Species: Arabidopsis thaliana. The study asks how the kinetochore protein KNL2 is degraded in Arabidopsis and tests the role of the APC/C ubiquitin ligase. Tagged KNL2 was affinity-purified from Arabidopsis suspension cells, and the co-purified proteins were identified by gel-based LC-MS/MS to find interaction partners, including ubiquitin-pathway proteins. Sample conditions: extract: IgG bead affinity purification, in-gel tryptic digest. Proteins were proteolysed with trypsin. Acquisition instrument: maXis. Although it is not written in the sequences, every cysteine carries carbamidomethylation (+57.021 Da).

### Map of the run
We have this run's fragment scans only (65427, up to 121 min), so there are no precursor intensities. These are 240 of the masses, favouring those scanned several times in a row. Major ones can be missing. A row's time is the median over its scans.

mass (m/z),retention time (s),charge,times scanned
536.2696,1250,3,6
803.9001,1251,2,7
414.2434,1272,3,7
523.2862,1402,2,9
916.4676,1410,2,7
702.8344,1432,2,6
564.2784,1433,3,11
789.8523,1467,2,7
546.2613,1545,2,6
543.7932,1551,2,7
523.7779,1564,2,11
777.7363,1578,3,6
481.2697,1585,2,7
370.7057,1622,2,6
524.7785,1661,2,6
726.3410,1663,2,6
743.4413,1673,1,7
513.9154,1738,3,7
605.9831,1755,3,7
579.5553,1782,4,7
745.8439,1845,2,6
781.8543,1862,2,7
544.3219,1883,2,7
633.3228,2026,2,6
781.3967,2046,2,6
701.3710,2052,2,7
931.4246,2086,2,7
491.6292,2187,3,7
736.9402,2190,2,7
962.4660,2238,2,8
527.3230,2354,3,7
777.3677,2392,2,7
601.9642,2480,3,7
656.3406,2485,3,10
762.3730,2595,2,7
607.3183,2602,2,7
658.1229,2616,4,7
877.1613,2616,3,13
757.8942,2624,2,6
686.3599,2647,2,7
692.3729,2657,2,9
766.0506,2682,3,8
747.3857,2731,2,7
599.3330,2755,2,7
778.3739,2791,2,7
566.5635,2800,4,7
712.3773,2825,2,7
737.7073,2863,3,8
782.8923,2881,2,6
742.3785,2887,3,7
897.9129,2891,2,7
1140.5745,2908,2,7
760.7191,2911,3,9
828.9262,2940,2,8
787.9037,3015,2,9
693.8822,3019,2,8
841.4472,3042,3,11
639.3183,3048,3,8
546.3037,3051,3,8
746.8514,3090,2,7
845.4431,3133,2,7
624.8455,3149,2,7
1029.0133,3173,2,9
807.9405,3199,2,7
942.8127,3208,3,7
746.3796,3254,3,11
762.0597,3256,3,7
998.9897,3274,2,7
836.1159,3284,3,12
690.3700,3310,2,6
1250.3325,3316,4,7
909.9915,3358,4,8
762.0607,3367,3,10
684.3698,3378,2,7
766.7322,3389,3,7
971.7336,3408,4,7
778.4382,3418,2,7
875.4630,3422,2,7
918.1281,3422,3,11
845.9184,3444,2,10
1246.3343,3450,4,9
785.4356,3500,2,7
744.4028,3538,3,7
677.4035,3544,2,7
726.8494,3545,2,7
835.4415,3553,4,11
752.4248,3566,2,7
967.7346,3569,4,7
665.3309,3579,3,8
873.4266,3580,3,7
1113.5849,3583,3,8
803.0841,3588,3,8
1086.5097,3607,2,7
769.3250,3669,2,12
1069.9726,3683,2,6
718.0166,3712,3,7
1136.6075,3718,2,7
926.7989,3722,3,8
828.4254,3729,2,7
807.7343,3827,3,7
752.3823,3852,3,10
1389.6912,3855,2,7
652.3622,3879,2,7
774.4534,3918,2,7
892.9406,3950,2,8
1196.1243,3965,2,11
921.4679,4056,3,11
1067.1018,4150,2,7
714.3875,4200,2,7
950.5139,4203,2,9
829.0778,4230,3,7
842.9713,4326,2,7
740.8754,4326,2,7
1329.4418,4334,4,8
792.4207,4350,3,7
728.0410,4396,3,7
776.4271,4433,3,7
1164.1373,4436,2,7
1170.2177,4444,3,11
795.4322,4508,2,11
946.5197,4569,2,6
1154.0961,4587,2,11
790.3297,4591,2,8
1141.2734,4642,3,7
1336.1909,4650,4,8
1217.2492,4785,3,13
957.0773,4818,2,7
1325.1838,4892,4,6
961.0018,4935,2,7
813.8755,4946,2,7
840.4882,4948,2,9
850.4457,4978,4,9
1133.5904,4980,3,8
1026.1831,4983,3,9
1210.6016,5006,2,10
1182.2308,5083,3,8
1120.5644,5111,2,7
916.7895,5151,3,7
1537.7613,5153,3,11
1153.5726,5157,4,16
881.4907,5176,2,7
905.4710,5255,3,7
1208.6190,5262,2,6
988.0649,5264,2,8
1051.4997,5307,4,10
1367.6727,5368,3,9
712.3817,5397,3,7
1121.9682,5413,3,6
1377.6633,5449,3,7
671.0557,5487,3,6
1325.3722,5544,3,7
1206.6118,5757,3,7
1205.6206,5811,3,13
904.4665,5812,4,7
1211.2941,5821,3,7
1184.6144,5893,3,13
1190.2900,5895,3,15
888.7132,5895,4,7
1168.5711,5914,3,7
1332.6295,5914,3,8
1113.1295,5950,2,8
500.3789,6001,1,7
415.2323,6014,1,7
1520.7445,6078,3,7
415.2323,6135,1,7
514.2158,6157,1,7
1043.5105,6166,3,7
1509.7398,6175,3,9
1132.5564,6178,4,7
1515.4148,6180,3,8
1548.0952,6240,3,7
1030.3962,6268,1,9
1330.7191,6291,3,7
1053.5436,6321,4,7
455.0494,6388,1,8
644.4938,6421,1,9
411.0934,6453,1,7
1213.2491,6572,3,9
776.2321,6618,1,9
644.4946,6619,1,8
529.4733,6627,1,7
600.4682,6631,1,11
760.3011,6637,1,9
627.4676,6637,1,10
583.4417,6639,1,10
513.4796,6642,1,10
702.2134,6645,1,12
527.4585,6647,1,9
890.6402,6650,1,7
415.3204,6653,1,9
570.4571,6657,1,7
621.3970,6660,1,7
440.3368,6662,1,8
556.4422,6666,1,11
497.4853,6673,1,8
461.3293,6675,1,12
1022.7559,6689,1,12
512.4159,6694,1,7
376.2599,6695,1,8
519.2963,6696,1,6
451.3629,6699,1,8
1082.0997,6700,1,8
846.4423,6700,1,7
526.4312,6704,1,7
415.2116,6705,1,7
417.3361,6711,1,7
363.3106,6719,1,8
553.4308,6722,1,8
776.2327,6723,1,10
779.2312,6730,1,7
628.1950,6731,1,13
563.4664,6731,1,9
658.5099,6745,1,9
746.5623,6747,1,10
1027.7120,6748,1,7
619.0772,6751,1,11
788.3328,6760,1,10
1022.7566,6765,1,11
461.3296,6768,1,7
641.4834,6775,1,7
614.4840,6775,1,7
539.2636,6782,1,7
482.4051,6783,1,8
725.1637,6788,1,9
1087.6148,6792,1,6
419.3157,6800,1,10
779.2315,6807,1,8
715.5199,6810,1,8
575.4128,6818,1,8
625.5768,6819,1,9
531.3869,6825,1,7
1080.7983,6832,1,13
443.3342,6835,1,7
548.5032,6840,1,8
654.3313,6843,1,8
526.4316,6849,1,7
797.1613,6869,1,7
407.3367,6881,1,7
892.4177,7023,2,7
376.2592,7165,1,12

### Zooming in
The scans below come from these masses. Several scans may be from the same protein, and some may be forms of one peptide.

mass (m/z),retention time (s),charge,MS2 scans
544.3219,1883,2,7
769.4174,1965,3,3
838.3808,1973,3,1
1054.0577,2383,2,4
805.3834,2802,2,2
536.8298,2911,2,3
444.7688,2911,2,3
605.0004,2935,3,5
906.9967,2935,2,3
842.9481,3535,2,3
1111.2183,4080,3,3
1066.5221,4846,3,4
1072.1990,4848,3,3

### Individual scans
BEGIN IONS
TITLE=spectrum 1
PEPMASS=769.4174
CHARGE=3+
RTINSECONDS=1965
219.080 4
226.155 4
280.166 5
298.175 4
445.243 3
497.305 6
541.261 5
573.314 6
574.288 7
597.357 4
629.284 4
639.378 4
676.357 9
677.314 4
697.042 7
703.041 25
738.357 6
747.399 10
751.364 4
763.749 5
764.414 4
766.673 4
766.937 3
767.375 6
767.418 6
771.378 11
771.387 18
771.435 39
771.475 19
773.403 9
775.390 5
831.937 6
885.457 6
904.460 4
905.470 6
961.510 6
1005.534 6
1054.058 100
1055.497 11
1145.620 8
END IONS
Interpretation: AKPSLFEYPKPTTVATANTAAK
Assignment confidence: highly likely, 90%
From: 26S proteasome non-ATPase regulatory subunit 1 homolog B (RPN2B, Q9MAT0)
Fragment assignments:
mz,ion
226.155,int. KP
280.166,b3-NH3
298.175,int. PSL
445.243,int. PSLF
497.305,b5
573.314,y12 2+
574.288,int. PSLFE
676.357,y7
703.041,y20 3+
747.399,y8
763.749,prec-NH3 3+
767.418,y15 2+
771.435,b14-H2O 2+
831.937,y16 2+
905.470,y17 2+
1005.534,y19 2+
1054.058,y20 2+
1145.620,y12

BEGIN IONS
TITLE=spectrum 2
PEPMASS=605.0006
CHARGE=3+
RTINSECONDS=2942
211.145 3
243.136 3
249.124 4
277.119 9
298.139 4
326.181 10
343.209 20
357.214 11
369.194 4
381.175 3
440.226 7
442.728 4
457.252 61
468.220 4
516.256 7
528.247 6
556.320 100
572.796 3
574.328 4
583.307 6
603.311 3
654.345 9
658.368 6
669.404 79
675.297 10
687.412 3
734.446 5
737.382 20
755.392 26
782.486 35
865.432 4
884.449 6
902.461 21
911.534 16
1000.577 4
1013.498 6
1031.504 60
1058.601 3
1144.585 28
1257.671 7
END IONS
Interpretation: KVEPEATFEILVNPAR
Assignment confidence: almost certain, 99%
From: 26S proteasome non-ATPase regulatory subunit 1 homolog B (RPN2B, Q9MAT0)
Fragment assignments:
mz,ion
211.145,b2-NH3
243.136,int. EI
249.124,int. TF
277.119,int. FE
298.139,int. PEA
326.181,y3-NH3
343.209,y3
357.214,b3
369.194,b7-H2O 2+
440.226,y4-NH3
442.728,b8-H2O 2+
457.252,y4
516.256,b9 2+
556.320,y5
572.796,b10 2+
583.307,b5
654.345,b6
669.404,y6
675.297,int. PEATFE
737.382,b7-H2O
755.392,b7
782.486,y7
884.449,b8-H2O
902.461,b8
911.534,y8
1013.498,b9-H2O
1031.504,b9
1058.601,y9
1144.585,b10
1257.671,b11

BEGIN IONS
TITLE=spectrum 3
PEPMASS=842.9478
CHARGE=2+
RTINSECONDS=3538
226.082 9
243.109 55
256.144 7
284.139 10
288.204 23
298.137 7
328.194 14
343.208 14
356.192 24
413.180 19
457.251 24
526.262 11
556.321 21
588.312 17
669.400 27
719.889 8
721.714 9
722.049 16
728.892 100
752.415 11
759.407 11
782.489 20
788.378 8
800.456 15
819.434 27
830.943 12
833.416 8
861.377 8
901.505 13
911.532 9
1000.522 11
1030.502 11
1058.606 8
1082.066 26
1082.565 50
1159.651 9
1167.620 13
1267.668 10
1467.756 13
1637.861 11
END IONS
Relative to scan 2, the neutral mass is about 128.10 Da lighter. The peaks in common include scan 2's y3, y4, y5, y6, y7, y8 and y9.
Interpretation: VEPEATFEILVNPAR
Assignment confidence: almost certain, 99%
From: 26S proteasome non-ATPase regulatory subunit 1 homolog B (RPN2B, Q9MAT0)
Fragment assignments:
mz,ion
343.208,y3
457.251,y4
556.321,y5
669.400,y6
719.889,y13-H2O 2+
728.892,y13 2+
782.489,y7
911.532,y8
1058.606,y9
1159.651,y10

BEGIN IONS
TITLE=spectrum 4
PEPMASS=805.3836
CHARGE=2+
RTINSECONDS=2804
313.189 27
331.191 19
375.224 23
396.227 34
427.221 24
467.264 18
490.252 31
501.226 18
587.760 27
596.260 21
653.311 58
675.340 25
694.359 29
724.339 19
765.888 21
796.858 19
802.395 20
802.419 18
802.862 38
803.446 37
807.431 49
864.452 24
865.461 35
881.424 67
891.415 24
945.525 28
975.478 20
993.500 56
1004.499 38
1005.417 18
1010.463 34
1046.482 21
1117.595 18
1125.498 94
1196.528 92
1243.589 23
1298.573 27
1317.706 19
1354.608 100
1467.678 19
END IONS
Interpretation: AALGTADEDIYDDIK
Assignment confidence: almost certain, 99%
From: 26S proteasome non-ATPase regulatory subunit 1 homolog B (RPN2B, Q9MAT0)
Fragment assignments:
mz,ion
313.189,b4
375.224,y3
396.227,b5-H2O
467.264,b6-H2O
490.252,y4
653.311,y5
796.858,prec-NH3 2+
881.424,y7
1010.463,y8
1125.498,y9
1196.528,y10
1354.608,y12
1467.678,y13

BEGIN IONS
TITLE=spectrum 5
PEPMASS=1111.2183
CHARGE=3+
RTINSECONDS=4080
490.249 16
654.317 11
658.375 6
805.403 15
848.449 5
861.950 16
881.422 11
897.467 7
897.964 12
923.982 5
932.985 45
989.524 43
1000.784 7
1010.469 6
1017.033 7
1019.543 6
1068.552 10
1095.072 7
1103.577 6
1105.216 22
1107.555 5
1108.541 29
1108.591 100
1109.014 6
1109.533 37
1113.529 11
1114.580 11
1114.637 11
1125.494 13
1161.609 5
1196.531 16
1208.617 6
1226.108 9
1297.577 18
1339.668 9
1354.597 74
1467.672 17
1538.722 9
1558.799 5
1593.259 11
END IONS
Relative to scan 4, the neutral mass is about 1721.88 Da heavier. The peaks in common include that scan's y4, y7, y8, y9, y10, y12 and y13.
Interpretation: STSVEVIQHGACLGLGLAALGTADEDIYDDIK
Assignment confidence: highly likely, 90%
From: 26S proteasome non-ATPase regulatory subunit 1 homolog B (RPN2B, Q9MAT0)
Fragment assignments:
mz,ion
490.249,y4
805.403,b16 2+
861.950,b17 2+
881.422,y7
897.467,b18 2+
897.964,b18 2+ isotope
923.982,b19-H2O 2+
932.985,b19 2+
989.524,b20 2+
1010.469,y8
1068.552,b22 2+
1095.072,b23-H2O 2+
1105.216,prec-H2O 3+
1125.494,y9
1161.609,b24 2+
1196.531,y10
1226.108,b25 2+
1297.577,y11
1354.597,y12
1467.672,y13
1538.722,y14
1593.259,b31 2+

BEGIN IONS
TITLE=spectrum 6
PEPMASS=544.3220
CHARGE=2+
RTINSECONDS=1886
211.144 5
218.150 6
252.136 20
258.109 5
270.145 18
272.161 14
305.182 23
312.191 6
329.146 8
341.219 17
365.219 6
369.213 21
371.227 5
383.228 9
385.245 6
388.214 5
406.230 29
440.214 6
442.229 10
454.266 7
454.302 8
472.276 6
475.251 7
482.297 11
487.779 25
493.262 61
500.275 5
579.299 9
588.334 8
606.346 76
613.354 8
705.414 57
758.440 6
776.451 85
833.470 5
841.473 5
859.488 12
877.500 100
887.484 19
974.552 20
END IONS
Interpretation: LPTAVLSTSAK
Assignment confidence: almost certain, 99%
From: 26S proteasome non-ATPase regulatory subunit 1 homolog B (RPN2B, Q9MAT0)
Fragment assignments:
mz,ion
211.144,b2
218.150,y2
252.136,int. PTA-H2O
270.145,int. PTA
272.161,int. TAV
305.182,y3
312.191,b3
365.219,b4-H2O
369.213,int. PTAV
371.227,int. AVLS
383.228,b4
385.245,int. TAVL
406.230,y4
454.302,a5
475.251,y5-H2O
482.297,b5
487.779,y10 2+
493.262,y5
588.334,y6-H2O
606.346,y6
705.414,y7
758.440,y8-H2O
776.451,y8
859.488,y9-H2O
877.500,y9
974.552,y10

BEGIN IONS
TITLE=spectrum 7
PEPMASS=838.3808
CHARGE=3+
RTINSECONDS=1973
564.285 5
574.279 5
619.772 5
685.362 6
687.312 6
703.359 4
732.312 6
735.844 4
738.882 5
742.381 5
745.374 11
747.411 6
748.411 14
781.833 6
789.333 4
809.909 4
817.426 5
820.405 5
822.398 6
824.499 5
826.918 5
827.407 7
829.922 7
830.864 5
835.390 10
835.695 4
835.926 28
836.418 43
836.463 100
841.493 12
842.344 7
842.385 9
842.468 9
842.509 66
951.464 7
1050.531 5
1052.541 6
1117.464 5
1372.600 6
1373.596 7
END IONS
Interpretation: AN[Deamidated]AASDEKEAESMQVDSTATTVEK
Assignment confidence: about even, 50%
Runners-up: none of these (about even, 50%)
From: 26S proteasome non-ATPase regulatory subunit 1 homolog B (RPN2B, Q9MAT0), if the peptide is right
Fragment assignments:
mz,ion
781.833,b15 2+
951.464,y9
1050.531,y10
1117.464,b11

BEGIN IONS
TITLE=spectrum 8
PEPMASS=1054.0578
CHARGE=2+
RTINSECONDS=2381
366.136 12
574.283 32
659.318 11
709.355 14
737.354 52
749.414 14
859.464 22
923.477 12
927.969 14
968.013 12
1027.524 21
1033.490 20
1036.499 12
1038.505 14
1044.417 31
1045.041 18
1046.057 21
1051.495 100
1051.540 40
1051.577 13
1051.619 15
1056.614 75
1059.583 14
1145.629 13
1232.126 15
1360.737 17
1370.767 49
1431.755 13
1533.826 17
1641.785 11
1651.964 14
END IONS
Interpretation: PSLFEYPKPTTVATANTAAK
Assignment confidence: highly likely, 90%
From: 26S proteasome non-ATPase regulatory subunit 1 homolog B (RPN2B, Q9MAT0)
Fragment assignments:
mz,ion
574.283,b5
709.355,a6
737.354,b6
1045.041,prec-H2O 2+
1145.629,y12
1360.737,b12
1370.767,y14
1431.755,b13
1533.826,y15

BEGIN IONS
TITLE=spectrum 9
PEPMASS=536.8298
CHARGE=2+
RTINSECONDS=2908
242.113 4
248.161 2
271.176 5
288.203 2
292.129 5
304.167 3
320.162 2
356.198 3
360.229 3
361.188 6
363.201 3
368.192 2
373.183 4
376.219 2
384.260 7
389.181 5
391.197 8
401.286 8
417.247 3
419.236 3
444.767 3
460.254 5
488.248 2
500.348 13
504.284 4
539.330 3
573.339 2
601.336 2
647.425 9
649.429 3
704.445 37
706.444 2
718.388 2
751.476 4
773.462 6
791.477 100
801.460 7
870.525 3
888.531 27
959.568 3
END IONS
Interpretation: LAPSGFVLLR
Assignment confidence: almost certain, 99%
From: 26S proteasome non-ATPase regulatory subunit 1 homolog B (RPN2B, Q9MAT0)
Fragment assignments:
mz,ion
242.113,int. PSG
271.176,y2-NH3
288.203,y2
292.129,int. SGF
304.167,int. GFV
360.229,int. FVL
384.260,y3-NH3
389.181,int. PSGF
391.197,int. SGFV
401.286,y3
417.247,int. GFVL
444.767,y8 2+
488.248,int. PSGFV
601.336,int. PSGFVL
647.425,y5
704.445,y6
773.462,y7-H2O
791.477,y7
870.525,y8-H2O
888.531,y8
959.568,y9

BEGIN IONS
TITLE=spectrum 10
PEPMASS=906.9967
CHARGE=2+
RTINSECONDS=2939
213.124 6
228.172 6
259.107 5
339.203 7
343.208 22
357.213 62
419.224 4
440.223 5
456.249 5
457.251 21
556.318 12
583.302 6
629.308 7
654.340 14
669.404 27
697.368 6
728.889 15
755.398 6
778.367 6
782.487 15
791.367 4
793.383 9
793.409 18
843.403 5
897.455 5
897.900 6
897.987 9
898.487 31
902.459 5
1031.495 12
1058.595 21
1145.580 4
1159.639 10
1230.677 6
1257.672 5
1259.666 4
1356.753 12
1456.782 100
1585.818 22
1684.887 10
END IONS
The same neutral mass as scan 2, at another charge and at about the same time. Shared peaks include scan 2's b9, b11, y3, y4, y5, y6, y7 and y9.
Interpretation: KVEPEATFEILVNPAR
Assignment confidence: almost certain, 99%
From: 26S proteasome non-ATPase regulatory subunit 1 homolog B (RPN2B, Q9MAT0)
Fragment assignments:
mz,ion
228.172,b2
339.203,b3-H2O
343.208,y3
357.213,b3
440.223,y4-NH3
457.251,y4
556.318,y5
583.302,b5
654.340,b6
669.404,y6
728.889,y13 2+
755.398,b7
782.487,y7
793.409,y14 2+
897.987,prec-H2O 2+
898.487,prec-NH3 2+
902.459,b8
1031.495,b9
1058.595,y9
1159.639,y10
1230.677,y11
1257.672,b11
1356.753,b12
1456.782,y13
1585.818,y14
1684.887,y15

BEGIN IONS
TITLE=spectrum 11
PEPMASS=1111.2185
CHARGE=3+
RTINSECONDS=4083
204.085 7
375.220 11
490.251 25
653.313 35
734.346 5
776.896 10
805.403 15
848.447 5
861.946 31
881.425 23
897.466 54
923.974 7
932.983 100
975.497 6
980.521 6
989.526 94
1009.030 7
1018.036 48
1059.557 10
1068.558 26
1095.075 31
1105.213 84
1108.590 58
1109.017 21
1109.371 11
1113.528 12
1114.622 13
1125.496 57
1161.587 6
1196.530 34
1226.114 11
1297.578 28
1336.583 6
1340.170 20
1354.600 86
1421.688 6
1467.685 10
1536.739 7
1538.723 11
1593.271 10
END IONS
Same precursor as scan 5 and at about the same time. Recurring here: that scan's y4, y7, y9, y10, y11, y12, y13 and y14.
Interpretation: STSVEVIQHGACLGLGLAALGTADEDIYDDIK
Assignment confidence: almost certain, 99%
From: 26S proteasome non-ATPase regulatory subunit 1 homolog B (RPN2B, Q9MAT0)
Fragment assignments:
mz,ion
375.220,y3
490.251,y4
653.313,y5
734.346,y13 2+
776.896,b15 2+
805.403,b16 2+
861.946,b17 2+
881.425,y7
897.466,b18 2+
923.974,b19-H2O 2+
932.983,b19 2+
975.497,y19 2+
980.521,b20-H2O 2+
989.526,b20 2+
1009.030,b21-H2O 2+
1018.036,b21 2+
1059.557,b22-H2O 2+
1068.558,b22 2+
1095.075,b23-H2O 2+
1105.213,prec-H2O 3+
1125.496,y9
1161.587,b24 2+
1196.530,y10
1226.114,b25 2+
1297.578,y11
1336.583,y12-H2O
1340.170,b27 2+
1354.600,y12
1421.688,b28 2+
1467.685,y13
1536.739,b30 2+
1538.723,y14
1593.271,b31 2+

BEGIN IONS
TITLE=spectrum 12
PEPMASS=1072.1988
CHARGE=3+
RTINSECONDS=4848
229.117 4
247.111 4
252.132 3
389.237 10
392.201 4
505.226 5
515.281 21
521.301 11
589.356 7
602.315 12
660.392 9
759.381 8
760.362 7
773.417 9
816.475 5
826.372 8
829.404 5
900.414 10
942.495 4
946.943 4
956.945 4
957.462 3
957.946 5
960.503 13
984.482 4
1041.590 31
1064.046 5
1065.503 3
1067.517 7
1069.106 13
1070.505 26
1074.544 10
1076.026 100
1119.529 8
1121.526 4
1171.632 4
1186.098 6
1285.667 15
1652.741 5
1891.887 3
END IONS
Interpretation: LASPDYLSICQCLM[Oxidation]FLDEPQGVASILEK picked at isotope +1
Assignment confidence: highly likely, 90%
From: 26S proteasome non-ATPase regulatory subunit 1 homolog B (RPN2B, Q9MAT0)
Fragment assignments:
mz,ion
389.237,y3
505.226,int. FLDE
521.301,y10 2+
589.356,y5
660.392,y6
773.417,y14 2+
816.475,y8
829.404,b8-H2O
942.495,b9-H2O
960.503,b9
1041.590,y10
1285.667,y12

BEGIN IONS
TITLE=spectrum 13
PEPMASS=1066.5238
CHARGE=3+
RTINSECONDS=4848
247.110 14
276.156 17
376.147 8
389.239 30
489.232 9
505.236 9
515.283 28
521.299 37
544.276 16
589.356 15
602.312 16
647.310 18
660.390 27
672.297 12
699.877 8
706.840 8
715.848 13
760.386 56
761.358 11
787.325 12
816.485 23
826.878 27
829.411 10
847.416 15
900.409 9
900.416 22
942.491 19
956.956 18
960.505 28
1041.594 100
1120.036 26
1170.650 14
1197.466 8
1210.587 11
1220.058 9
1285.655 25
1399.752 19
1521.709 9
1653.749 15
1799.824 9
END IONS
Interpretation: LASPDYLSICQCLMFLDEPQGVASILEK
Assignment confidence: almost certain, 99%
From: 26S proteasome non-ATPase regulatory subunit 1 homolog B (RPN2B, Q9MAT0)
Fragment assignments:
mz,ion
276.156,y2
389.239,y3
489.232,int. PDYL
521.299,y10 2+
589.356,y5
647.310,b6
660.390,y6
699.877,y13 2+
760.386,b7
816.485,y8
829.411,b8-H2O
847.416,b8
942.491,b9-H2O
960.505,b9
1041.594,y10
1170.650,y11
1210.587,y21-H2O 2+
1285.655,y12
1521.709,b13
1799.824,b15

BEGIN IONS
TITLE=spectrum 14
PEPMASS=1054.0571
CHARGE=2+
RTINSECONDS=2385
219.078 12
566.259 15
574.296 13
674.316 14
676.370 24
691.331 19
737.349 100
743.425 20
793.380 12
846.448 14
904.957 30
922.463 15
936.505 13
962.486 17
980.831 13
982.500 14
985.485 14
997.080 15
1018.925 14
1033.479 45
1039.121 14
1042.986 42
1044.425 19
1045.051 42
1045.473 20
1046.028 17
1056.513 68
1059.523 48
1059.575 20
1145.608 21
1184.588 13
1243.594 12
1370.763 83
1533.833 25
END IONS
Same precursor as scan 8 and at about the same time. The peaks in common include that scan's b5, b6, y12, y14 and y15.
Interpretation: PSLFEYPKPTTVATANTAAK
Assignment confidence: about even, 60%
Runners-up: none of these (about even, 40%)
From: 26S proteasome non-ATPase regulatory subunit 1 homolog B (RPN2B, Q9MAT0), if the peptide is right
Fragment assignments:
mz,ion
574.296,b5
676.370,y7
737.349,b6
962.486,b8
1045.051,prec-H2O 2+
1145.608,y12
1370.763,y14
1533.833,y15

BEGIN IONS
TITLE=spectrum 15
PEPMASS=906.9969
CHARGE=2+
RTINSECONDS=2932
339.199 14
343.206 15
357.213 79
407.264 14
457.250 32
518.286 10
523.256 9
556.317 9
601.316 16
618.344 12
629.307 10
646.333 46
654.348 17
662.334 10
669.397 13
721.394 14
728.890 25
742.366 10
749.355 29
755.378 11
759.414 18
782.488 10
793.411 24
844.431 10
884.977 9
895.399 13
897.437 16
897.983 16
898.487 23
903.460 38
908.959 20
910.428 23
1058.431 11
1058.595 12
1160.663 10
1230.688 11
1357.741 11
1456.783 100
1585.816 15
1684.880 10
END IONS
Same precursor as scan 10 and at about the same time. The peaks in common include scan 10's y7, y9, y11, y13, y13 2+, y14, y14 2+ and y15.
Interpretation: KVEPEATFEILVNPAR
Assignment confidence: almost certain, 99%
From: 26S proteasome non-ATPase regulatory subunit 1 homolog B (RPN2B, Q9MAT0)
Fragment assignments:
mz,ion
339.199,b3-H2O
343.206,y3
357.213,b3
457.250,y4
556.317,y5
654.348,b6
669.397,y6
728.890,y13 2+
782.488,y7
793.411,y14 2+
897.983,prec-H2O 2+
898.487,prec-NH3 2+
1058.595,y9
1230.688,y11
1456.783,y13
1585.816,y14
1684.880,y15

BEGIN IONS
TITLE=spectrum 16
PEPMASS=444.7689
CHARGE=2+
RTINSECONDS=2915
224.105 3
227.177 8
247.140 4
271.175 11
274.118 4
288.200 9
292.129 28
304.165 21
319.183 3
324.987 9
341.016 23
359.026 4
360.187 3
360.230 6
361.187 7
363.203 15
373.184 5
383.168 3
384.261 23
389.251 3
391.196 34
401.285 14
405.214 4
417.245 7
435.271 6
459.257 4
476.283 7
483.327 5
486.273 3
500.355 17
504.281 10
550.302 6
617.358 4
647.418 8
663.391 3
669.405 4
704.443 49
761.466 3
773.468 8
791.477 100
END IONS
Against scan 9, this peptide measures about 184.12 Da lighter. Recurring here: that scan's y2, y3, y5, y6 and y7.
Interpretation: PSGFVLLR
Assignment confidence: almost certain, 99%
From: 26S proteasome non-ATPase regulatory subunit 1 homolog B (RPN2B, Q9MAT0)
Fragment assignments:
mz,ion
224.105,b3-H2O
227.177,int. LL
271.175,y2-NH3
274.118,int. SGF-H2O
288.200,y2
292.129,int. SGF
304.165,int. GFV
360.230,int. FVL
384.261,y3-NH3
391.196,int. SGFV
401.285,y3
417.245,int. GFVL
483.327,y4-NH3
500.355,y4
647.418,y5
704.443,y6
773.468,y7-H2O
791.477,y7

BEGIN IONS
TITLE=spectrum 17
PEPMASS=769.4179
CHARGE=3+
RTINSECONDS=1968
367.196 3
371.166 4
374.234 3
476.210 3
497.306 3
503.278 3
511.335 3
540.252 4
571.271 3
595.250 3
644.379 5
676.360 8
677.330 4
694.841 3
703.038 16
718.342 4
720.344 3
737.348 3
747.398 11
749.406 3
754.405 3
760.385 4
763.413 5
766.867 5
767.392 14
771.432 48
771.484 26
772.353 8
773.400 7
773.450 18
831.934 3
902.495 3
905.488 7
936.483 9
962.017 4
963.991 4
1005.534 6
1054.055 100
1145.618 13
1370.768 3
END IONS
The same precursor as scan 1 and at about the same time. The peaks in common include scan 1's y7, y8, y12, y16 2+, y17 2+, y19 2+, y20 2+ and y20 3+.
Interpretation: AKPSLFEYPKPTTVATANTAAK
Assignment confidence: highly likely, 90%
From: 26S proteasome non-ATPase regulatory subunit 1 homolog B (RPN2B, Q9MAT0)
Fragment assignments:
mz,ion
367.196,b4-NH3
497.306,b5
644.379,b6
676.360,y7
703.038,y20 3+
737.348,int. PSLFEY
747.398,y8
763.413,prec-H2O 3+
771.432,b14-H2O 2+
831.934,y16 2+
905.488,y17 2+
936.483,b8
962.017,y18 2+
1005.534,y19 2+
1054.055,y20 2+
1145.618,y12
1370.768,y14

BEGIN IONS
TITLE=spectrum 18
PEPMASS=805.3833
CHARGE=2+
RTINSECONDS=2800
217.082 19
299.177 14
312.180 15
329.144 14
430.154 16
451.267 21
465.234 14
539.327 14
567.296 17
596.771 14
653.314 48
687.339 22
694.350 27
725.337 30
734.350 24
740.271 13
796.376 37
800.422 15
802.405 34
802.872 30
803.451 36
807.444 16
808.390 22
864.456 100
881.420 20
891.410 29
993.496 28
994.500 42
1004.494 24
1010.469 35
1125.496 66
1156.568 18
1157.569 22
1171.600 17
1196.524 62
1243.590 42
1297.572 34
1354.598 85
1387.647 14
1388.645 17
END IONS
The same precursor as scan 4 and at about the same time. Shared peaks include scan 4's y5, y7, y8, y9, y10 and y12.
Interpretation: AALGTADEDIYDDIK
Assignment confidence: almost certain, 99%
From: 26S proteasome non-ATPase regulatory subunit 1 homolog B (RPN2B, Q9MAT0)
Fragment assignments:
mz,ion
653.314,y5
725.337,y13-H2O 2+
734.350,y13 2+
796.376,prec-H2O 2+
881.420,y7
1010.469,y8
1125.496,y9
1196.524,y10
1297.572,y11
1354.598,y12

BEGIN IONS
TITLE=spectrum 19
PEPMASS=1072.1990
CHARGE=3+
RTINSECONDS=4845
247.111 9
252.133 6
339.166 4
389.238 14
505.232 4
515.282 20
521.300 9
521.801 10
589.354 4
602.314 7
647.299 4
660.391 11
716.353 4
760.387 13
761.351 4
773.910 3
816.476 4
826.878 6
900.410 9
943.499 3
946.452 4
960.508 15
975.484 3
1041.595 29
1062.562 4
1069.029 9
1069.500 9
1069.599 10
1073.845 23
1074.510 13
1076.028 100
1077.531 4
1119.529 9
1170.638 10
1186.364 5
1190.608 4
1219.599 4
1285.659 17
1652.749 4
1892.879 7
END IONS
Interpretation: LASPDYLSICQCLM[Oxidation]FLDEPQGVASILEK picked at isotope +1
Assignment confidence: highly likely, 90%
From: 26S proteasome non-ATPase regulatory subunit 1 homolog B (RPN2B, Q9MAT0)
Fragment assignments:
mz,ion
389.238,y3
505.232,int. FLDE
521.300,y10 2+
521.801,y10 2+ isotope
589.354,y5
647.299,b6
660.391,y6
760.387,b7
816.476,y8
960.508,b9
1041.595,y10
1170.638,y11
1285.659,y12

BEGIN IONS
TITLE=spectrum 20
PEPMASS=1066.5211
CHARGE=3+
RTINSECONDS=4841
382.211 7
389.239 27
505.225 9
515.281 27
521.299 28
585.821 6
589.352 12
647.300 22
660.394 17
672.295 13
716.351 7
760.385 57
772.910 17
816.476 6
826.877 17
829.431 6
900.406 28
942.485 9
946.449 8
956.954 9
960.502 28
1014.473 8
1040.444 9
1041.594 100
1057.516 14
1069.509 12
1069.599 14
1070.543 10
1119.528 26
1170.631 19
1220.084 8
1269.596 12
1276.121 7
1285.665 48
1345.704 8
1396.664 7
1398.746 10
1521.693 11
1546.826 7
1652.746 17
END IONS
The same precursor as scan 13 and at about the same time. The peaks in common include that scan's y3, y5, y6, y8, y10, y10 2+, y11 and y12.
Interpretation: LASPDYLSICQCLMFLDEPQGVASILEK
Assignment confidence: highly likely, 90%
From: 26S proteasome non-ATPase regulatory subunit 1 homolog B (RPN2B, Q9MAT0)
Fragment assignments:
mz,ion
389.239,y3
505.225,int. FLDE
521.299,y10 2+
585.821,y11 2+
589.352,y5
647.300,b6
660.394,y6
760.385,b7
816.476,y8
942.485,b9-H2O
960.502,b9
1041.594,y10
1119.528,y19 2+
1170.631,y11
1276.121,y22 2+
1285.665,y12
1398.746,y13
1521.693,b13
1652.746,b14

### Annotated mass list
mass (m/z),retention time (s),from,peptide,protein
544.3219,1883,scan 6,LPTAVLSTSAK,RPN2B
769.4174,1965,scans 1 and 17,AKPSLFEYPKPTTVATANTAAK,RPN2B
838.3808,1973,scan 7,AN[Deamidated]AASDEKEAESMQVDSTATTVEK (uncertain),"RPN2B, if the peptide is right"
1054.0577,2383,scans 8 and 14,PSLFEYPKPTTVATANTAAK,RPN2B
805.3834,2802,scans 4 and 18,AALGTADEDIYDDIK,RPN2B
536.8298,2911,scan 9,LAPSGFVLLR,RPN2B
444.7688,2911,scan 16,PSGFVLLR,RPN2B
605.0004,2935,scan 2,KVEPEATFEILVNPAR,RPN2B
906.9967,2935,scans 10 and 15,KVEPEATFEILVNPAR,RPN2B
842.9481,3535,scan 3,VEPEATFEILVNPAR,RPN2B
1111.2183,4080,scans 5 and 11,STSVEVIQHGACLGLGLAALGTADEDIYDDIK,RPN2B
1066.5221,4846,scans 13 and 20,LASPDYLSICQCLMFLDEPQGVASILEK,RPN2B
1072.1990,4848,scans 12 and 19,LASPDYLSICQCLM[Oxidation]FLDEPQGVASILEK picked at isotope +1,RPN2B

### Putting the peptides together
- Scans 1, 2, 3, 4, 5, 6, 8, 9, 10, 11, 12, 13, 15, 16, 17, 18, 19 and 20: 10 peptides of 26S proteasome non-ATPase regulatory subunit 1 homolog B (RPN2B, Q9MAT0). These scans cover residues 212-239, 478-509, 816-848, 897-912 and 934-943 of its 1001 residues. Scans 7 and 14 may belong here too.